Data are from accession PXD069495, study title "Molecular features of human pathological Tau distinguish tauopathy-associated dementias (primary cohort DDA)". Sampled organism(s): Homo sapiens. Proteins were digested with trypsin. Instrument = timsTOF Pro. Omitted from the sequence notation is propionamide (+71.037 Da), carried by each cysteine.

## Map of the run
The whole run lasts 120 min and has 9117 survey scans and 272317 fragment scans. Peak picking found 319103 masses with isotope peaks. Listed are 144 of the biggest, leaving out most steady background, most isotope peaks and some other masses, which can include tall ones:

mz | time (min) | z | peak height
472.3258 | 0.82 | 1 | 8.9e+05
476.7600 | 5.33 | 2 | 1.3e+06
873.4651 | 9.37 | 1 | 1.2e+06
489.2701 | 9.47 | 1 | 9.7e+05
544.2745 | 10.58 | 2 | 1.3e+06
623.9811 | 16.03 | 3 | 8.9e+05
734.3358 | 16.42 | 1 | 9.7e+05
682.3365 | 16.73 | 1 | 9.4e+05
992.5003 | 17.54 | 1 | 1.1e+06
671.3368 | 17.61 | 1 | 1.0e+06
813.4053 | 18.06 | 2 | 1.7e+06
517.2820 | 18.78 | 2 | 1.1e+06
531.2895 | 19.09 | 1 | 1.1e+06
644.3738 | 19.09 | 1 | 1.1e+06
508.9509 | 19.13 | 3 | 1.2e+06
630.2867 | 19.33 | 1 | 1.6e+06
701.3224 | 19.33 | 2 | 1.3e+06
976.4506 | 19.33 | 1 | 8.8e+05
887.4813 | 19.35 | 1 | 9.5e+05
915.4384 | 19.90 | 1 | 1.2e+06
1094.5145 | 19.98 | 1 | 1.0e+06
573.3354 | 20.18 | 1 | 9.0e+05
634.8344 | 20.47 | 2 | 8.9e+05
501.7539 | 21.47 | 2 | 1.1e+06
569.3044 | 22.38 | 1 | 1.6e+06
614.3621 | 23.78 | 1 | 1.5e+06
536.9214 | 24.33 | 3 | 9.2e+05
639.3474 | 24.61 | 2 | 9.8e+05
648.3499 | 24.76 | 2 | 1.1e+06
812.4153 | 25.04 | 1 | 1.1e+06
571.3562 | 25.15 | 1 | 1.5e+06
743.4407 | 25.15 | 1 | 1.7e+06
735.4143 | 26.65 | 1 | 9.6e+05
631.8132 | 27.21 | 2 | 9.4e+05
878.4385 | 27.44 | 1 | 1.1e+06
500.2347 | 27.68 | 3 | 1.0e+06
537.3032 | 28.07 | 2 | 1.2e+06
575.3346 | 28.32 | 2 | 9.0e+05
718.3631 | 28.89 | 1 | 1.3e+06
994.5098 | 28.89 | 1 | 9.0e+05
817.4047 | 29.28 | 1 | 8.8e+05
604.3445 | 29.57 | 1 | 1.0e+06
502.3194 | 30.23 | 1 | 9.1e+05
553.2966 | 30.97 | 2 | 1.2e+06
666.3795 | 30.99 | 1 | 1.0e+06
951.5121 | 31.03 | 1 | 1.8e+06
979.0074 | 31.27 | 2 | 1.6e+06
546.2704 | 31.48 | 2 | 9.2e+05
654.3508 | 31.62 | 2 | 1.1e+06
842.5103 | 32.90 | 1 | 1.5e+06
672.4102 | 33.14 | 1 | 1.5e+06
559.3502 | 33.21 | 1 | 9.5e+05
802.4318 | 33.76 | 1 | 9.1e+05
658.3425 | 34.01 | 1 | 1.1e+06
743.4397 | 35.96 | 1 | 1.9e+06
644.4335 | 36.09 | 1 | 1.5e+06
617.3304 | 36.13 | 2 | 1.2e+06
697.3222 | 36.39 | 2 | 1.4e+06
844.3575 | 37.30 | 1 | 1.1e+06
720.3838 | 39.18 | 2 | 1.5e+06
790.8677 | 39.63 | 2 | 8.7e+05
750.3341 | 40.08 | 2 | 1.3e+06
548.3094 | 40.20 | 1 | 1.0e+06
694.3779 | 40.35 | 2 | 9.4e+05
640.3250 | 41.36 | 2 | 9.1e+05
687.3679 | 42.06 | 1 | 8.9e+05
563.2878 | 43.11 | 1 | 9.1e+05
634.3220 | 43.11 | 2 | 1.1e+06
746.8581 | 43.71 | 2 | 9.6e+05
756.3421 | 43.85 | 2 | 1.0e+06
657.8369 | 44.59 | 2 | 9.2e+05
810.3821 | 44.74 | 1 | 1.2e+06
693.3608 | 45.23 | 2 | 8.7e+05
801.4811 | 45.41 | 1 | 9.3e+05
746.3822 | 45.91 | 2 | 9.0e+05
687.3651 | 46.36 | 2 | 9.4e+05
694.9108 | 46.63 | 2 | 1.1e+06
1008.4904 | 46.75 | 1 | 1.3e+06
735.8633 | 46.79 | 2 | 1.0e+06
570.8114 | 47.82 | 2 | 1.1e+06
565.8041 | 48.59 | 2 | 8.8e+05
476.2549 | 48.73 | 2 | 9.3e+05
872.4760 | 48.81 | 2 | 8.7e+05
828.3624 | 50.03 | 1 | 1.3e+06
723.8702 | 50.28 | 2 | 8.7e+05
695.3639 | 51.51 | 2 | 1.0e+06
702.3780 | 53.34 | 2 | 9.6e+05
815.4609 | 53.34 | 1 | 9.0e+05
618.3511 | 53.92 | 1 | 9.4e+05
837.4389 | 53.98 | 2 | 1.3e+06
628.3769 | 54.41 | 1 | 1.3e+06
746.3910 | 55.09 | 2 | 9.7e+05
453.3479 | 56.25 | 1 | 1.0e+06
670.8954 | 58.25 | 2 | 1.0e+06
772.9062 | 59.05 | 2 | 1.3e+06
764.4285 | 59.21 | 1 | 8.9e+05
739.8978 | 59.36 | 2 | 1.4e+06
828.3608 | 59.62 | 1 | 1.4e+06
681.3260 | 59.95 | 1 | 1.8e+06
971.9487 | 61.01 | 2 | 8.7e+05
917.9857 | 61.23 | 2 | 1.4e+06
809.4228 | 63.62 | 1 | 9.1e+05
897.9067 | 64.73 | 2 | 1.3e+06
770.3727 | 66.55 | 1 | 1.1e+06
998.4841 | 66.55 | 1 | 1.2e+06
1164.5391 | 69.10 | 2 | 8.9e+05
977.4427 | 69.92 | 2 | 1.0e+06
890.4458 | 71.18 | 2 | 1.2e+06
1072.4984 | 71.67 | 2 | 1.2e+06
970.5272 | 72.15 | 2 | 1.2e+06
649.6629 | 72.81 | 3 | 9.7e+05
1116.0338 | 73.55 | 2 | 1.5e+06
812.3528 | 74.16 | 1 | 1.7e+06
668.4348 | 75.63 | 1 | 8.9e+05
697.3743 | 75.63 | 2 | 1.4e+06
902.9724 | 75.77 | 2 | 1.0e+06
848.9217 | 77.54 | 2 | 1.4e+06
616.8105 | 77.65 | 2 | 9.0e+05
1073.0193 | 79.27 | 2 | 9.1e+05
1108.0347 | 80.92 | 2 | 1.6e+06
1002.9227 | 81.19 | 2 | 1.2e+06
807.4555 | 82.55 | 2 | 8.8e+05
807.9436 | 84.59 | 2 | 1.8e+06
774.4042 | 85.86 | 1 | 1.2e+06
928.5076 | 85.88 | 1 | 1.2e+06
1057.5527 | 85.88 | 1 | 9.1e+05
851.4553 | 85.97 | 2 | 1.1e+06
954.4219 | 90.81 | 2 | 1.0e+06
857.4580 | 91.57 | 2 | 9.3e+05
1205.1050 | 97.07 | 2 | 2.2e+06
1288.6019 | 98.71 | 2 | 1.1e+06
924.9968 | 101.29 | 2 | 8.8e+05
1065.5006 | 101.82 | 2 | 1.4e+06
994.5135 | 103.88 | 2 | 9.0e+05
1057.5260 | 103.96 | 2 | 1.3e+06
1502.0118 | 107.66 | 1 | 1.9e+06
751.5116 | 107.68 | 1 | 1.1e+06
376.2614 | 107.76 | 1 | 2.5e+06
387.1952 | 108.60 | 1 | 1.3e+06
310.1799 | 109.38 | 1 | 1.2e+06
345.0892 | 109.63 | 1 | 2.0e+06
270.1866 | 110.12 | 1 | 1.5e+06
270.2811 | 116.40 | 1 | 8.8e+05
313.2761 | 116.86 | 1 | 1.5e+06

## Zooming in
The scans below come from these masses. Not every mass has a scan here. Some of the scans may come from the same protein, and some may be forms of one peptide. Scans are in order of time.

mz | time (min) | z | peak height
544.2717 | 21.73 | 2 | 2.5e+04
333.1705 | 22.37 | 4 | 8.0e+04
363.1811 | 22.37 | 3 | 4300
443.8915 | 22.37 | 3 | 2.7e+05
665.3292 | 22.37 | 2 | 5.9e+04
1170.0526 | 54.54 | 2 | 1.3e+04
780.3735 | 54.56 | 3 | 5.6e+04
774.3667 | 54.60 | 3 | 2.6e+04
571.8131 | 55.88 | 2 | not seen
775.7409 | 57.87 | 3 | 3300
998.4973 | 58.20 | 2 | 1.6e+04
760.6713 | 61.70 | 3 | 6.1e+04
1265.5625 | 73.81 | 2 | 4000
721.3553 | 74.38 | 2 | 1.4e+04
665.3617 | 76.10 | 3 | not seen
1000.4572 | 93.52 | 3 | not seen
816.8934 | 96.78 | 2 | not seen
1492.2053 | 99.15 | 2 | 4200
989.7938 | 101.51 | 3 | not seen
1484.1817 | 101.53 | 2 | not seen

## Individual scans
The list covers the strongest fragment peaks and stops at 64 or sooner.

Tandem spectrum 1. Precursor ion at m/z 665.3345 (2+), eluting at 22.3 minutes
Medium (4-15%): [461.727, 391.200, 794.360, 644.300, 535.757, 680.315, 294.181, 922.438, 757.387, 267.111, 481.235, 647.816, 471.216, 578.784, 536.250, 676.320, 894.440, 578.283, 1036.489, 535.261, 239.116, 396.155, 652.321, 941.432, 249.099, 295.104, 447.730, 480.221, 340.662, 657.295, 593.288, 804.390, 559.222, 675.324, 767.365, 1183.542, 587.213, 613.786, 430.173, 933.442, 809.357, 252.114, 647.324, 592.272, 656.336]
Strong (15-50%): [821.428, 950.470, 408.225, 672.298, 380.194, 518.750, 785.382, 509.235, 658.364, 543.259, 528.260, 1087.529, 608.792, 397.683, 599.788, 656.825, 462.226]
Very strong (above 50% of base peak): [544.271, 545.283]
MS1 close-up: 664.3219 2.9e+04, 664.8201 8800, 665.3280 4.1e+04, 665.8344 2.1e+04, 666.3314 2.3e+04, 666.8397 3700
Peak annotations:
m/z 294.181: y2 +FK
m/z 408.225: y3 +N
m/z 545.283: y4 +H
m/z 658.364: y5 +I
m/z 821.428: y6 +Y
m/z 950.470: y7 +E
m/z 1087.529: y8 +H
m/z 544.271: y8++
m/z 608.792: y9++ +E
m/z 380.194: b3 +LEH
m/z 509.235: b4 +E
m/z 672.298: b5 +Y
m/z 785.382: b6 +I
m/z 922.438: b7 +H
m/z 461.727: b7++
m/z 1036.489: b8 +N
m/z 518.750: b8++
m/z 1183.542: b9 +F
m/z 592.272: b9++
m/z 391.200: y3-NH3
m/z 528.260: y4-NH3
m/z 804.390: y6-NH3
m/z 933.442: y7-NH3
m/z 535.261: y8-H2O++
m/z 535.757: y8-NH3++
m/z 599.788: y9-H2O++
m/z 767.365: b6-H2O
m/z 644.300: a5
m/z 757.387: a6
m/z 894.440: a7
m/z 656.336: precursor-H2O++
m/z 656.825: precursor-NH3++
m/z 396.155: int(EHE)
m/z 430.173: int(HEY)
m/z 543.259: int(HEYI)
m/z 462.226: b7++ isotope
Rank 1: LEHEYIHNFK
Conf.: very high, 99%
From: Microtubule-associated protein RP/EB family member 2 (MAPRE2, Q15555) (or a close relative)

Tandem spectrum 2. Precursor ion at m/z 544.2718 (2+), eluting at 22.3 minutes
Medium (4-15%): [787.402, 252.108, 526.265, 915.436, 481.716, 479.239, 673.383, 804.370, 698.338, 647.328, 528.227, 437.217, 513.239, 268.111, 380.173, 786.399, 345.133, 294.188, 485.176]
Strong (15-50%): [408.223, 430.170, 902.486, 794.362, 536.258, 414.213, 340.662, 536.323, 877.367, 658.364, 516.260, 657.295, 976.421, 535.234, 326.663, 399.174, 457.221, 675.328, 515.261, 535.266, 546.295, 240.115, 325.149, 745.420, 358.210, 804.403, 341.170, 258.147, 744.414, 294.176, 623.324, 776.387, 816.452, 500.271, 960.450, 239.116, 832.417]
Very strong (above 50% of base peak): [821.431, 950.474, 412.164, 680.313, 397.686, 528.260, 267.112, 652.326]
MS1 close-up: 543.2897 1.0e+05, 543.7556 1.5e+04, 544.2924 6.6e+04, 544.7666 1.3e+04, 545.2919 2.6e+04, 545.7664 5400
Compared with scan 1, the neutral mass is about 242.13 Da lighter. Shared peaks include that scan's y2, y3, y5, y6 and y7. Moved by the same mass, divided by the ion's charge: scan 1's b4 to 267.112 (b2 here), b5 to 430.170 (b3 here), b7 to 680.313 (b5 here), b7++ to 340.662 (b5++ here), b8 to 794.362 (b6 here).
Peak annotations:
m/z 294.176: y2 +FK
m/z 408.223: y3 +N
m/z 658.364: y5 +IH
m/z 821.431: y6 +Y
m/z 950.474: y7 +E
m/z 267.112: b2 +HE
m/z 430.170: b3 +Y
m/z 680.313: b5 +IH
m/z 340.662: b5++
m/z 794.362: b6 +N
m/z 397.686: b6++
m/z 528.260: y4-NH3
m/z 804.403: y6-NH3
m/z 412.164: b3-H2O
m/z 239.116: a2
m/z 535.266: precursor-H2O++
m/z 252.108: int(HN)
m/z 414.213: int(YIH)
Rank 1: HEYIHNFK
Conf.: high, 95%
From: Microtubule-associated protein RP/EB family member 2 (MAPRE2, Q15555) (or a close relative)

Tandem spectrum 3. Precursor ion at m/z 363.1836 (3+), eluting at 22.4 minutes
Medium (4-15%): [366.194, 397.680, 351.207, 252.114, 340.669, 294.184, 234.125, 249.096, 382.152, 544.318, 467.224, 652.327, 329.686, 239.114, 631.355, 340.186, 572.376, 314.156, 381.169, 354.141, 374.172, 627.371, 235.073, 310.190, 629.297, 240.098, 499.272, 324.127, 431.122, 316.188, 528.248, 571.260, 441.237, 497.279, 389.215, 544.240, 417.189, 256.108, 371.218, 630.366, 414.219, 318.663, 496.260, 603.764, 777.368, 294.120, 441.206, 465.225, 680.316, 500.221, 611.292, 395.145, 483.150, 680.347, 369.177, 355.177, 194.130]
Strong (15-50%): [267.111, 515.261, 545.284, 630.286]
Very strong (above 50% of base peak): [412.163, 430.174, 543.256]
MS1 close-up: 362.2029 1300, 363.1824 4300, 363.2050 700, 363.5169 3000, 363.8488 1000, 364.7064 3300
Same neutral mass as scan 2, in a different charge state and at about the same time. The peaks in common include that scan's b2, b3, b5, b6++ and y2.
Peak annotations:
m/z 294.184: y2 +FK
m/z 545.284: y4 +HN
m/z 329.686: y5++ +I
m/z 267.111: b2 +HE
m/z 430.174: b3 +Y
m/z 543.256: b4 +I
m/z 680.316: b5 +H
m/z 397.680: b6++ +N
m/z 528.248: y4-NH3
m/z 467.224: y7-NH3++
m/z 249.096: b2-H2O
m/z 412.163: b3-H2O
m/z 239.114: a2
m/z 515.261: a4
Rank 1: HEYIHNFK
Conf.: high, 95%
From: Microtubule-associated protein RP/EB family member 2 (MAPRE2, Q15555) (or a close relative)

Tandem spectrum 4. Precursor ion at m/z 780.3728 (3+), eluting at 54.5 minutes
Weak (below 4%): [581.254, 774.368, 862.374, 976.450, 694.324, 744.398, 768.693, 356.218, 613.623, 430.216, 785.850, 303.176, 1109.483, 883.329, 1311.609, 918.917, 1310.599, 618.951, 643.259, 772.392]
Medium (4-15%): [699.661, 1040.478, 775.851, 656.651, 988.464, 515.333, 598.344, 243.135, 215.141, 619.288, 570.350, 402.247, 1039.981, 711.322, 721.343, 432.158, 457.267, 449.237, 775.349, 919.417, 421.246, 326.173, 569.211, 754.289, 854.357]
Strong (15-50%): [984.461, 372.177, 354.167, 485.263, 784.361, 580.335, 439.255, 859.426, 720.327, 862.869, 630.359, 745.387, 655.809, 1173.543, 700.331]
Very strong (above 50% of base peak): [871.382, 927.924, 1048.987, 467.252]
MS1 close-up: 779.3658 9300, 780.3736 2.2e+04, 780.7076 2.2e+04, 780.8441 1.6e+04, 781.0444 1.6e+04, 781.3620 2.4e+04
Peak annotations:
m/z 303.176: y2 +QR
m/z 402.247: y3 +V
m/z 515.333: y4 +L
m/z 630.359: y5 +D
m/z 745.387: y6 +D
m/z 859.426: y7 +N
m/z 430.216: y7++
m/z 988.464: y8 +E
m/z 1173.543: y10 +GQ
m/z 1310.599: y11 +H
m/z 655.809: y11++
m/z 720.327: y12++ +E
m/z 784.361: y13++ +Q
m/z 871.382: y14++ +C
m/z 927.924: y15++ +L
m/z 984.461: y16++ +L
m/z 656.651: y16+++
m/z 1048.987: y17++ +E
m/z 699.661: y17+++
m/z 243.135: b2 +EI
m/z 372.177: b3 +E
m/z 485.263: b4 +L
m/z 598.344: b5 +L
m/z 772.392: b6 +C
m/z 711.322: y12-H2O++
m/z 775.349: y13-H2O++
m/z 775.851: y13-NH3++
m/z 862.374: y14-H2O++
m/z 862.869: y14-NH3++
m/z 918.917: y15-H2O++
m/z 919.417: y15-NH3++
m/z 1039.981: y17-H2O++
m/z 1040.478: y17-NH3++
m/z 354.167: b3-H2O
m/z 467.252: b4-H2O
m/z 580.335: b5-H2O
m/z 215.141: a2
m/z 457.267: a4
m/z 570.350: a5
m/z 744.398: a6
m/z 774.368: precursor-H2O+++
m/z 356.218: int(IEL)
m/z 432.158: int(CQE)
m/z 569.211: int(CQEH)
m/z 1311.609: y11 isotope
Rank 1: EIELLCQEHGQENDDLVQR
Conf.: very high, 99%
From: Microtubule-associated protein RP/EB family member 2 (MAPRE2, Q15555)

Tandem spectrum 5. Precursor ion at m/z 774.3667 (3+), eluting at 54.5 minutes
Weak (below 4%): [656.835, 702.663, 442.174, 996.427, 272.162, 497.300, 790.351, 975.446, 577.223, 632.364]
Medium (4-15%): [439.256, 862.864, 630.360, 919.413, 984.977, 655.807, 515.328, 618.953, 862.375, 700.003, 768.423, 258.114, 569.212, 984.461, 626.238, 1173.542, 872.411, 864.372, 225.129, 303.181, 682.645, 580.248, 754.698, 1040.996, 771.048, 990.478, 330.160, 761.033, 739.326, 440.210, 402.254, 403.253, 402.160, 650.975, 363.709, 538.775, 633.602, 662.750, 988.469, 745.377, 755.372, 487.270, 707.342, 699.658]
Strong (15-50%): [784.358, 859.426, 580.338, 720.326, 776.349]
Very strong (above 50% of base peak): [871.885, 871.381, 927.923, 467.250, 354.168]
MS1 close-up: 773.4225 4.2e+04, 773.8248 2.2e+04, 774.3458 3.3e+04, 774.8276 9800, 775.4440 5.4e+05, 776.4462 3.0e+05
Relative to scan 4, the neutral mass is about 18.02 Da lighter. Shared peaks include that scan's y10, y11++, y12++, y13++, y14++, y15++, y16++ and y17+++. Moved by the same mass: scan 4's b3 to 354.168, b4 to 467.250, b5 to 580.338.
Peak annotations:
m/z 303.181: y2 +QR
m/z 515.328: y4 +LV
m/z 630.360: y5 +D
m/z 745.377: y6 +D
m/z 859.426: y7 +N
m/z 988.469: y8 +E
m/z 1173.542: y10 +GQ
m/z 655.807: y11++ +H
m/z 720.326: y12++ +E
m/z 784.358: y13++ +Q
m/z 871.381: y14++ +C
m/z 927.923: y15++ +L
m/z 984.461: y16++ +L
m/z 699.658: y17+++ +E
m/z 354.168: b3 +[Glu->pyro-Glu]-EIE
m/z 467.250: b4 +L
m/z 580.338: b5 +L
m/z 862.375: y14-H2O++
m/z 862.864: y14-NH3++
m/z 919.413: y15-NH3++
m/z 975.446: y16-H2O++
m/z 439.256: a4
m/z 569.212: int(CQEH)
m/z 871.885: y14++ isotope
Rank 1: [Glu->pyro-Glu]-EIELLCQEHGQENDDLVQR
Conf.: moderate, 75%
Next best: anything else - very low, 25%
From: Microtubule-associated protein RP/EB family member 2 (MAPRE2, Q15555), if the peptide is right

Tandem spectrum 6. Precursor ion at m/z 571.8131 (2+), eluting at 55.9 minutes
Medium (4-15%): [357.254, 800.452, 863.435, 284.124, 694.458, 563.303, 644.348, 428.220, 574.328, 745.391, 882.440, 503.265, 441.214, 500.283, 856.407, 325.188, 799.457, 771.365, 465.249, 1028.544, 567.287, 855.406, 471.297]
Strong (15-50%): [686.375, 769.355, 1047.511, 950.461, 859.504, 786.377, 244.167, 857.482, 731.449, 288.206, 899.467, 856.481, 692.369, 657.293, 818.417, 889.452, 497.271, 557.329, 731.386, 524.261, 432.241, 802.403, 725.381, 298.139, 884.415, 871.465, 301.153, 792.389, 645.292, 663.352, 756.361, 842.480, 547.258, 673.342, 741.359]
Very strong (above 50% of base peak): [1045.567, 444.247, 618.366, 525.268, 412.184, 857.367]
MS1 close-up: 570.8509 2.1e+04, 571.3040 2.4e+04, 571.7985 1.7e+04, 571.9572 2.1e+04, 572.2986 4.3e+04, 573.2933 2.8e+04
Peak annotations:
m/z 244.167: y2 +PK
m/z 357.254: y3 +L
m/z 471.297: y4 +N
m/z 618.366: y5 +F
m/z 731.449: y6 +I
m/z 859.504: y7 +Q
m/z 1045.567: y9 +GE
m/z 284.124: b3 +PGE
m/z 412.184: b4 +Q
m/z 525.268: b5 +I
m/z 786.377: b7 +FN
m/z 899.467: b8 +L
m/z 842.480: y7-NH3
m/z 1028.544: y9-NH3
m/z 769.355: b7-NH3
m/z 882.440: b8-NH3
m/z 497.271: a5
m/z 871.465: a8
m/z 563.303: precursor-NH3++
m/z 325.188: int(NLP)
m/z 503.265: int(QIFN)
Rank 1: PGEQIFNLPK
Conf.: very high, 99%
From: Microtubule-associated protein RP/EB family member 2 (MAPRE2, Q15555)

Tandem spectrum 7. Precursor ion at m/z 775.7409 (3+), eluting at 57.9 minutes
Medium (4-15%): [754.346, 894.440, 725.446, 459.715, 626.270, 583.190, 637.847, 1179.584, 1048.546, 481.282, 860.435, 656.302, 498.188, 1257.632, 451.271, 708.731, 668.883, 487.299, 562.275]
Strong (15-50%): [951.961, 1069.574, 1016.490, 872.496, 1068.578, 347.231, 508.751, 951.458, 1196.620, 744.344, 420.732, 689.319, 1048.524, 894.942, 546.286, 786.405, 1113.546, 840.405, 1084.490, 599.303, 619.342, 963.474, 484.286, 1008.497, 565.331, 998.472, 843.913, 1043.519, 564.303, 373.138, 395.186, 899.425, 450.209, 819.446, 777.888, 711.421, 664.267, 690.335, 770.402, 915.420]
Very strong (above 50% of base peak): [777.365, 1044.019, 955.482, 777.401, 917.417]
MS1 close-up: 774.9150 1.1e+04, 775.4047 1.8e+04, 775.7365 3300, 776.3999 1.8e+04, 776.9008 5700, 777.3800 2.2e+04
Peak annotations:
m/z 347.231: y3 +SLK
m/z 484.286: y4 +H
m/z 711.421: y6 +QV
m/z 420.732: y7++ +E
m/z 955.482: y8 +N[Deamidated]
m/z 1068.578: y9 +L
m/z 1196.620: y10 +Q
m/z 819.446: y14++
m/z 395.186: b7++
m/z 917.417: b8 +Q
m/z 1016.490: b9 +V
m/z 508.751: b9++
m/z 1257.632: b11 +IQ
m/z 1179.584: y10-NH3
m/z 899.425: b8-H2O
m/z 450.209: b8-H2O++
m/z 998.472: b9-H2O
m/z 373.138: int(N[Deamidated]EQ)
m/z 1069.574: y9 isotope
Rank 1: SDKDLETQVIQLN[Deamidated]EQVHSLK
Conf.: high, 95%
From: Microtubule-associated protein RP/EB family member 2 (MAPRE2, Q15555)

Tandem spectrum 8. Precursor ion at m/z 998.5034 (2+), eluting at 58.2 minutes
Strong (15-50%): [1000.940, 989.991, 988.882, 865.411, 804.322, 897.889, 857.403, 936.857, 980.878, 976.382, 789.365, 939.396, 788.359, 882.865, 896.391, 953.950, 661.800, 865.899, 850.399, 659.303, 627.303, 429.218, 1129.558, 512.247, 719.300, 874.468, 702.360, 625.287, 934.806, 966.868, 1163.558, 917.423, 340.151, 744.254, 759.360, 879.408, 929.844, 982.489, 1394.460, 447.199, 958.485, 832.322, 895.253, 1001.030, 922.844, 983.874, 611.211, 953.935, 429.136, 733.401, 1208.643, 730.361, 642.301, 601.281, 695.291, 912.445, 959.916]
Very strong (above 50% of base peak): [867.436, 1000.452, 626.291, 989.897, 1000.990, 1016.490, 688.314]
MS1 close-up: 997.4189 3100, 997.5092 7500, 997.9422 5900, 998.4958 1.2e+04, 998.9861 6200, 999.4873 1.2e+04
Peak annotations:
m/z 512.247: y4
m/z 626.291: y5 +N
m/z 867.436: y7 +QL
m/z 688.314: b6
m/z 789.365: b7 +T
m/z 917.423: b8 +Q
m/z 1016.490: b9 +V
m/z 850.399: y7-NH3
m/z 989.991: precursor-NH3++
Rank 1: SDKDLETQVIQLNEQVH
Conf.: high, 85%
Next best: anything else - very low, 15%
From: Microtubule-associated protein RP/EB family member 2 (MAPRE2, Q15555)

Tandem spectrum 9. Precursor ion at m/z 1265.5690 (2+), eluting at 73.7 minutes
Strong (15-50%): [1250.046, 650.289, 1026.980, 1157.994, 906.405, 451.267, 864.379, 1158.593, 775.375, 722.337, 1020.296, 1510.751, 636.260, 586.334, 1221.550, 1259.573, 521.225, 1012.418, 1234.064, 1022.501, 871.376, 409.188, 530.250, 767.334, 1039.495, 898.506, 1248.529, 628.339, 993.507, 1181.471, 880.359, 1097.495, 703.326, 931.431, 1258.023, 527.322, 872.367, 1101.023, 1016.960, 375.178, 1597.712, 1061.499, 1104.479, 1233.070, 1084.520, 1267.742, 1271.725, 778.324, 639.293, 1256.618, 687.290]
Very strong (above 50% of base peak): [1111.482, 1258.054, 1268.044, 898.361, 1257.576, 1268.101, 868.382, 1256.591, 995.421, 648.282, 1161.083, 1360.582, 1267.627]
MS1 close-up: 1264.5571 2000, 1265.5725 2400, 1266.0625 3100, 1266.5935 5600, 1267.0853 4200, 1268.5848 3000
Peak annotations:
m/z 409.188: y3 +M[Oxidation]SR
m/z 767.334: y6 +QET
m/z 868.382: y7 +T
m/z 1256.591: y11
m/z 898.361: b8
m/z 1012.418: b9 +N
m/z 1111.482: b10 +V
m/z 880.359: b8-H2O
Rank 1: SYSWGM[Oxidation]AVNVYSTSITQETM[Oxidation]SR
Conf.: high, 90%
From: Microtubule-associated protein RP/EB family member 2 (MAPRE2, Q15555)

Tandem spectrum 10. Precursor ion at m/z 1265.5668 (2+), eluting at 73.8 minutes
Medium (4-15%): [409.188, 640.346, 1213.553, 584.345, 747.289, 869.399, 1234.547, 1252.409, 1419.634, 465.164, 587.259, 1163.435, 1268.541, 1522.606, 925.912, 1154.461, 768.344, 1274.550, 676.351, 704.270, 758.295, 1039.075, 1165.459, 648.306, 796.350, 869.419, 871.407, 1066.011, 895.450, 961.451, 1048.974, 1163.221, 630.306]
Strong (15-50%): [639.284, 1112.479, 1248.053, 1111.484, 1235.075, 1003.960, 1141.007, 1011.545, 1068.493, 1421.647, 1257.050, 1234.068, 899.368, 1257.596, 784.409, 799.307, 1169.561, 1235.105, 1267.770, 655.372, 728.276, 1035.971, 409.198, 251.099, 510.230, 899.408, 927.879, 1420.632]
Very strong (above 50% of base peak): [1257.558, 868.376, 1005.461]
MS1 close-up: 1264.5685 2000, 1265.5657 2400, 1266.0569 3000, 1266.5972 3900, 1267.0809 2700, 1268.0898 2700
The same precursor as scan 9 and at about the same time. Recurring here: scan 9's b10, y3 and y7.
Peak annotations:
m/z 409.188: y3 +M[Oxidation]SR
m/z 510.230: y4 +T
m/z 639.284: y5 +E
m/z 868.376: y7 +TQ
m/z 1068.493: y9 +SI
m/z 1169.561: y10 +T
m/z 1419.634: y12 +YS
m/z 1003.960: y18++
m/z 251.099: b2 +SY
m/z 728.276: b6
m/z 799.307: b7 +A
m/z 1111.484: b10 +VNV
m/z 1274.550: b11 +Y
m/z 1213.553: y21-NH3++
m/z 1257.050: precursor-NH3++
m/z 465.164: int(ETM[Oxidation]S)
m/z 1112.479: b10 isotope
m/z 1420.632: y12 isotope
m/z 1421.647: y12 2nd isotope
Rank 1: SYSWGM[Oxidation]AVNVYSTSITQETM[Oxidation]SR
Conf.: very high, 99%
From: Microtubule-associated protein RP/EB family member 2 (MAPRE2, Q15555)

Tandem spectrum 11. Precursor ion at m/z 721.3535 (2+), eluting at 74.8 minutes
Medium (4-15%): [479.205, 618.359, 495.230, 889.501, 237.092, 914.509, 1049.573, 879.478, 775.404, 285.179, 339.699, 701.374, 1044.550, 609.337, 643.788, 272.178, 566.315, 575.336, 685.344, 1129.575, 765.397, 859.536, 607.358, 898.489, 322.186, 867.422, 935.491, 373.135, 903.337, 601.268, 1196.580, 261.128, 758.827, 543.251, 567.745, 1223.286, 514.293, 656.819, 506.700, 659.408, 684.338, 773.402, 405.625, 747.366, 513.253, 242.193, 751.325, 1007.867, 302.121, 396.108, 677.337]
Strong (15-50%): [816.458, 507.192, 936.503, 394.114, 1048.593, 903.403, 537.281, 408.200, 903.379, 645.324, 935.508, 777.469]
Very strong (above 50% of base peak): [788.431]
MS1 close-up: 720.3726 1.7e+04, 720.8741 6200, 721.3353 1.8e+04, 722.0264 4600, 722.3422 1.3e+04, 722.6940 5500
Peak annotations:
m/z 788.431: y7
m/z 935.508: y8 +F
m/z 1048.593: y9 +L
m/z 394.114: b3 +MDM[Oxidation]
m/z 507.192: b4 +L
m/z 751.325: b6 +FP
m/z 479.205: a4
m/z 408.200: int(M[Oxidation]LF)
Rank 1: MDM[Oxidation]LFPGCISLK
Conf.: very low, 30%
Next best: M[Oxidation]DMLFPGCISLK - very low, 25%; anything else - low, 45%
Localization is not certain.
From: Microtubule-associated protein RP/EB family member 2 (MAPRE2, Q15555), if the peptide is right

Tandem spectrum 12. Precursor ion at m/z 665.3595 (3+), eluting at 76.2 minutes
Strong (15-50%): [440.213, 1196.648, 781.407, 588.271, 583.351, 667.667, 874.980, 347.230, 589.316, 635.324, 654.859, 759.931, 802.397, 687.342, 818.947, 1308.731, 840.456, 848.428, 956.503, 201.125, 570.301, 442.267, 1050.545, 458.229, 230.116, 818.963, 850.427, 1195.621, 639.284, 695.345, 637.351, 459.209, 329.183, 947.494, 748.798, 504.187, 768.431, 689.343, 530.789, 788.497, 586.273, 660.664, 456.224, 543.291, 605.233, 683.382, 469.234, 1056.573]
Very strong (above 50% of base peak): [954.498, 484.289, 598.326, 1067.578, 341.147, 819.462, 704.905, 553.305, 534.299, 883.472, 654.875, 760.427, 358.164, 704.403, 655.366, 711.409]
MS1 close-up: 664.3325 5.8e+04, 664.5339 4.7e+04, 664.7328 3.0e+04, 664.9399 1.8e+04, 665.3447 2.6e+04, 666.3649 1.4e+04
Against scan 7, this peptide measures about 331.14 Da lighter. The peaks in common include that scan's y3, y4 and y6.
Peak annotations:
m/z 347.230: y3 +SLK
m/z 484.289: y4 +H
m/z 583.351: y5 +V
m/z 711.409: y6 +Q
m/z 840.456: y7 +E
m/z 954.498: y8 +N
m/z 1067.578: y9 +L
m/z 534.299: y9++
m/z 1195.621: y10 +Q
m/z 598.326: y10++
m/z 1308.731: y11 +I
m/z 654.875: y11++
m/z 704.403: y12++ +V
m/z 768.431: y13++ +Q
m/z 818.947: y14++ +T
m/z 883.472: y15++ +E
m/z 358.164: b3 +DLE
m/z 459.209: b4 +T
m/z 469.234: y8-NH3++
m/z 1050.545: y9-NH3
m/z 589.316: y10-H2O++
m/z 759.931: y13-NH3++
m/z 781.407: b7-H2O
m/z 201.125: a2
m/z 230.116: int(TQ)
m/z 329.183: int(TQV)
m/z 442.267: int(TQVI)
m/z 704.905: y12++ isotope
m/z 760.427: y13-NH3++ isotope
Rank 1: DLETQVIQLNEQVHSLK
Conf.: very high, 99%
From: Microtubule-associated protein RP/EB family member 2 (MAPRE2, Q15555)

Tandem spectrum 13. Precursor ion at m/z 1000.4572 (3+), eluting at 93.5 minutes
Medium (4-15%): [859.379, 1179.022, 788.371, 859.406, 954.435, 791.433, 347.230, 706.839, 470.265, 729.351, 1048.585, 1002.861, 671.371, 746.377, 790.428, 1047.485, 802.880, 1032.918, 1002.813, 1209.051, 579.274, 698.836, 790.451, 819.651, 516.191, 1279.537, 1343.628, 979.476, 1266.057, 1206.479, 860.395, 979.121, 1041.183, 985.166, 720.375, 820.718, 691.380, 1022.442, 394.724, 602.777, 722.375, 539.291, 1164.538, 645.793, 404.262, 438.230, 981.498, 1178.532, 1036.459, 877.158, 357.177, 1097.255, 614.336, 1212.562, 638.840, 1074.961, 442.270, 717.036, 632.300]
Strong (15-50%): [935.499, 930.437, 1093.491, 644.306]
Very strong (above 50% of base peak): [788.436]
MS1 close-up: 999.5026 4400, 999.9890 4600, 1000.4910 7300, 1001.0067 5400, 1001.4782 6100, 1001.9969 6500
Peak annotations:
m/z 347.230: y3 +SLK
m/z 691.380: y6 +GCI
m/z 788.436: y7 +P
m/z 394.724: y7++
m/z 935.499: y8 +F
m/z 1048.585: y9 +L
m/z 729.351: y12++ +M[Oxidation]DM[Oxidation]
m/z 802.880: y13++ +F
m/z 1178.532: y20++
m/z 357.177: b3 +VEQ
m/z 470.265: b4 +L
m/z 644.306: b5 +C
m/z 788.371: b7 +SG
m/z 859.406: b8 +A
m/z 930.437: b9 +A
m/z 1093.491: b10 +Y
m/z 442.270: a4
m/z 979.121: precursor-CH4SO+++
Rank 1: VEQLCSGAAYCQFM[Oxidation]DM[Oxidation]LFPGCISLK
Conf.: very high, 99%
From: Microtubule-associated protein RP/EB family member 2 (MAPRE2, Q15555)

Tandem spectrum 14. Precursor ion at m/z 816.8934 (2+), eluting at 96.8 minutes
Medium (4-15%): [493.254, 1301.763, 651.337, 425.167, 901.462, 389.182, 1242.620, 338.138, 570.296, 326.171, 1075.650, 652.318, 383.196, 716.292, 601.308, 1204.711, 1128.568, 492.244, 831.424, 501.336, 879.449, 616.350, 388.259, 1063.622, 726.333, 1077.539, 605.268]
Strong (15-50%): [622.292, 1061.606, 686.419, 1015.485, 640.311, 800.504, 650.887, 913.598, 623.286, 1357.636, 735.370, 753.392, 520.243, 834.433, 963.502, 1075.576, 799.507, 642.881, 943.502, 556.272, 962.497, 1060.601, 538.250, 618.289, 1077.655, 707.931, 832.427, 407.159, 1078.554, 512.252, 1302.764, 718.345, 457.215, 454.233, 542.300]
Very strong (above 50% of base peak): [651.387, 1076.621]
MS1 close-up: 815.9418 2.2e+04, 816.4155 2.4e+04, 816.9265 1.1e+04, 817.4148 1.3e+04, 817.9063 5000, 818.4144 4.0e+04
Peak annotations:
m/z 512.252: y3 +W[Dioxidation]FK
m/z 640.311: y4 +Q
m/z 753.392: y5 +I
m/z 1015.485: y7 +DF
m/z 1128.568: y8 +L
m/z 1242.620: y9 +N
m/z 1357.636: y10 +D
m/z 618.289: b5
m/z 623.286: y4-NH3
m/z 556.272: y8-NH3++
m/z 716.292: b6-NH3
Rank 1: FQDNLDFIQW[Dioxidation]FK
Conf.: low, 55%
Next best: anything else - low, 45%
From: Microtubule-associated protein RP/EB family member 2 (MAPRE2, Q15555), if the peptide is right

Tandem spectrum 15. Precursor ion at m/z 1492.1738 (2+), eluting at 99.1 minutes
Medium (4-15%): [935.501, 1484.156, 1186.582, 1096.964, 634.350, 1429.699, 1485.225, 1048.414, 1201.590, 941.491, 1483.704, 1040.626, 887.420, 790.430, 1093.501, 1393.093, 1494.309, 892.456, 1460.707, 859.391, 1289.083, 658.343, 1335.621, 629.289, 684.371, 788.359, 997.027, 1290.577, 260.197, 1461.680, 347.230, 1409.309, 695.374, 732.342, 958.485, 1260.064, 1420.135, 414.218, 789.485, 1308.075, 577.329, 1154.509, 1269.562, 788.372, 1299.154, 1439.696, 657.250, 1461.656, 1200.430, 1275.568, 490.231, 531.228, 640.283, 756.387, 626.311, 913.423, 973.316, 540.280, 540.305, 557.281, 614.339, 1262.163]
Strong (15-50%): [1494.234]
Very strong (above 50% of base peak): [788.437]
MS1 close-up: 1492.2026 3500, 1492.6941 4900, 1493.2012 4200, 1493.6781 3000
Compared with scan 13, this peptide measures about 16.02 Da lighter. Shared peaks include that scan's b7, b8, b10, y3, y7 and y8.
Peak annotations:
m/z 260.197: y2 +LK
m/z 347.230: y3 +S
m/z 634.350: y5 +CI
m/z 788.437: y7 +PG
m/z 935.501: y8 +F
m/z 788.359: b7
m/z 859.391: b8 +A
m/z 1093.501: b10 +AY
m/z 913.423: b9-NH3
Rank 1: VEQLCSGAAYCQFM[Oxidation]DMLFPGCISLK
Conf.: low, 50%
Next best: VEQLCSGAAYCQFMDM[Oxidation]LFPGCISLK - very low, 35%
Localization is not certain.
From: Microtubule-associated protein RP/EB family member 2 (MAPRE2, Q15555)

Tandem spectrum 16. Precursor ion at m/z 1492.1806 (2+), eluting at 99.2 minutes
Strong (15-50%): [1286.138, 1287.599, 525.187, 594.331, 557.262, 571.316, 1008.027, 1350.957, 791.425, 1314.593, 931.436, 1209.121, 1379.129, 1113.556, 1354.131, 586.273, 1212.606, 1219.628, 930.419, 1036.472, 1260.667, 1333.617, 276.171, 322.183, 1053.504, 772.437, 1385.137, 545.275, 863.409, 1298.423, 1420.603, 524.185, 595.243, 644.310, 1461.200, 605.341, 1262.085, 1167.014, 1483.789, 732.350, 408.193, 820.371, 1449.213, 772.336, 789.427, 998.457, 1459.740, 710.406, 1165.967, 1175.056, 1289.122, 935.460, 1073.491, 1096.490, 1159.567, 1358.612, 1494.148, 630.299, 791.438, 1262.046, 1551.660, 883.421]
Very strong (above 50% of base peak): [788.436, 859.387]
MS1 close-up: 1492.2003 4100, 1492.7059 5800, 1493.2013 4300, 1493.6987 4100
Peak annotations:
m/z 788.436: y7
m/z 644.310: b5
m/z 859.387: b8 +SGA
m/z 930.419: b9 +A
Rank 1: VEQLCSGAAYCQFM[Oxidation]DMLFPGCISLK
Conf.: very low, 30%
Next best: VEQLCSGAAYCQFMDM[Oxidation]LFPGCISLK - very low, 25%; anything else - low, 45%
Localization is not certain.
From: Microtubule-associated protein RP/EB family member 2 (MAPRE2, Q15555), if the peptide is right

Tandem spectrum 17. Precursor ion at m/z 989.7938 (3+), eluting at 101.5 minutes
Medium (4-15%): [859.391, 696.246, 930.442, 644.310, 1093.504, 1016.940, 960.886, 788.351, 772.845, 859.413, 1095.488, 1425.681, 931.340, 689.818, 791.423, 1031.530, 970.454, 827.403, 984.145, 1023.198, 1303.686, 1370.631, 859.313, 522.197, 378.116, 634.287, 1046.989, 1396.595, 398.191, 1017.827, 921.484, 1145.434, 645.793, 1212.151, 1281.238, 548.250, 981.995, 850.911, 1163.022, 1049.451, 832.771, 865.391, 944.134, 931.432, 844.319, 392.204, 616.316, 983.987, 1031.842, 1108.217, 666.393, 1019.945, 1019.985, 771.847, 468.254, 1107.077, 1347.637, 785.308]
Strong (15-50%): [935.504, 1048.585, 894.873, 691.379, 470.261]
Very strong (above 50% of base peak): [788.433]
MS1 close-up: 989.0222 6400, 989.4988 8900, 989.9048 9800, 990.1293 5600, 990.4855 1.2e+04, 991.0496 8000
Compared with scan 13, the neutral mass is about 31.99 Da lighter. Shared peaks include that scan's b5, b8, b9, b10, y6, y7, y8 and y9.
Peak annotations:
m/z 691.379: y6
m/z 788.433: y7 +P
m/z 935.504: y8 +F
m/z 468.254: y8++
m/z 1048.585: y9 +L
m/z 1425.681: y12 +MDM
m/z 850.911: y14++ +QF
m/z 470.261: b4
m/z 644.310: b5 +C
m/z 788.351: b7 +SG
m/z 859.391: b8 +A
m/z 930.442: b9 +A
m/z 1093.504: b10 +Y
m/z 378.116: int(MDM)
Rank 1: VEQLCSGAAYCQFMDMLFPGCISLK
Conf.: very high, 99%
From: Microtubule-associated protein RP/EB family member 2 (MAPRE2, Q15555)

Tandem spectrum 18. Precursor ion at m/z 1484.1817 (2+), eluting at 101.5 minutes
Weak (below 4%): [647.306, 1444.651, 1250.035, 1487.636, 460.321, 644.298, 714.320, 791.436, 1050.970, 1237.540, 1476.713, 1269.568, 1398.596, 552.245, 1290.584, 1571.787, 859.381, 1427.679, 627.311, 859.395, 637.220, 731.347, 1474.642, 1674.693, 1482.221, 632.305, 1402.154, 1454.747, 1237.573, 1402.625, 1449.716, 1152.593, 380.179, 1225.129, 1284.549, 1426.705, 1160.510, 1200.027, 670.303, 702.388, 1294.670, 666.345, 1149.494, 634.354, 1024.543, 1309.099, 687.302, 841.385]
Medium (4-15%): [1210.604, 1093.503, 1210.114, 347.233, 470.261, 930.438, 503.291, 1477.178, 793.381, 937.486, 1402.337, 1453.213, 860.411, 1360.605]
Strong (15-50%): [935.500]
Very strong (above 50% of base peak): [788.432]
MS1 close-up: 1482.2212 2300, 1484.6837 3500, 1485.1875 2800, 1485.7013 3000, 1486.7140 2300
Same neutral mass as scan 17, at another charge and at about the same time. Shared peaks include scan 17's b4, b5, b8, b9, b10, y7 and y8.
Peak annotations:
m/z 347.233: y3 +SLK
m/z 460.321: y4 +I
m/z 634.354: y5 +C
m/z 788.432: y7 +PG
m/z 935.500: y8 +F
m/z 1294.670: y11 +DML
m/z 470.261: b4
m/z 644.298: b5 +C
m/z 731.347: b6 +S
m/z 859.395: b8 +GA
m/z 930.438: b9 +A
m/z 1093.503: b10 +Y
m/z 714.320: b6-NH3
m/z 841.385: b8-H2O
Rank 1: VEQLCSGAAYCQFMDMLFPGCISLK
Conf.: very high, 99%
From: Microtubule-associated protein RP/EB family member 2 (MAPRE2, Q15555)

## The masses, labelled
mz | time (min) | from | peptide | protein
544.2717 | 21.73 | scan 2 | HEYIHNFK | MAPRE2 (or a close relative)
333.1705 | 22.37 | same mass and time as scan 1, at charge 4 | LEHEYIHNFK | MAPRE2 (or a close relative)
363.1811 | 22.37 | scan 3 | HEYIHNFK | MAPRE2 (or a close relative)
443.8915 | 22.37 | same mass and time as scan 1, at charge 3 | LEHEYIHNFK | MAPRE2 (or a close relative)
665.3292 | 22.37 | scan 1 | LEHEYIHNFK | MAPRE2 (or a close relative)
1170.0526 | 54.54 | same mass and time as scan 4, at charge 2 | EIELLCQEHGQENDDLVQR | MAPRE2
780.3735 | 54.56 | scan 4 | EIELLCQEHGQENDDLVQR | MAPRE2
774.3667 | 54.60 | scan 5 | [Glu->pyro-Glu]-EIELLCQEHGQENDDLVQR (uncertain) | MAPRE2, if the peptide is right
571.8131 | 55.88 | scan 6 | PGEQIFNLPK | MAPRE2
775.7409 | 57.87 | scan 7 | SDKDLETQVIQLN[Deamidated]EQVHSLK | MAPRE2
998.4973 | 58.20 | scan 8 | SDKDLETQVIQLNEQVH | MAPRE2
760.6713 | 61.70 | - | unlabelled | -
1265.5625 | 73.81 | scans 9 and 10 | SYSWGM[Oxidation]AVNVYSTSITQETM[Oxidation]SR | MAPRE2
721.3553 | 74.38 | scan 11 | MDM[Oxidation]LFPGCISLK (only a guess) | MAPRE2, if the peptide is right
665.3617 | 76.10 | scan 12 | DLETQVIQLNEQVHSLK | MAPRE2
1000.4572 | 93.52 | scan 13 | VEQLCSGAAYCQFM[Oxidation]DM[Oxidation]LFPGCISLK | MAPRE2
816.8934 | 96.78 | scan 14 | FQDNLDFIQW[Dioxidation]FK (uncertain) | MAPRE2, if the peptide is right
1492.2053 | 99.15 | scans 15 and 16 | VEQLCSGAAYCQFM[Oxidation]DMLFPGCISLK (site uncertain) | MAPRE2
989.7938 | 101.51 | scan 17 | VEQLCSGAAYCQFMDMLFPGCISLK | MAPRE2
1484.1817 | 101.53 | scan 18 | VEQLCSGAAYCQFMDMLFPGCISLK | MAPRE2

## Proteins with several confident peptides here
- Scans 1, 2, 3, 4, 6, 7, 8, 9, 10, 12, 13, 15, 17 and 18: 9 peptides of Microtubule-associated protein RP/EB family member 2 (MAPRE2, Q15555). These scans cover residues 39-60, 78-102, 110-119, 184-193, 236-255 and 274-292 of its 327 residues. 2 of the peptides could also come from a close relative. Scans 5, 11, 14 and 16 may belong here too.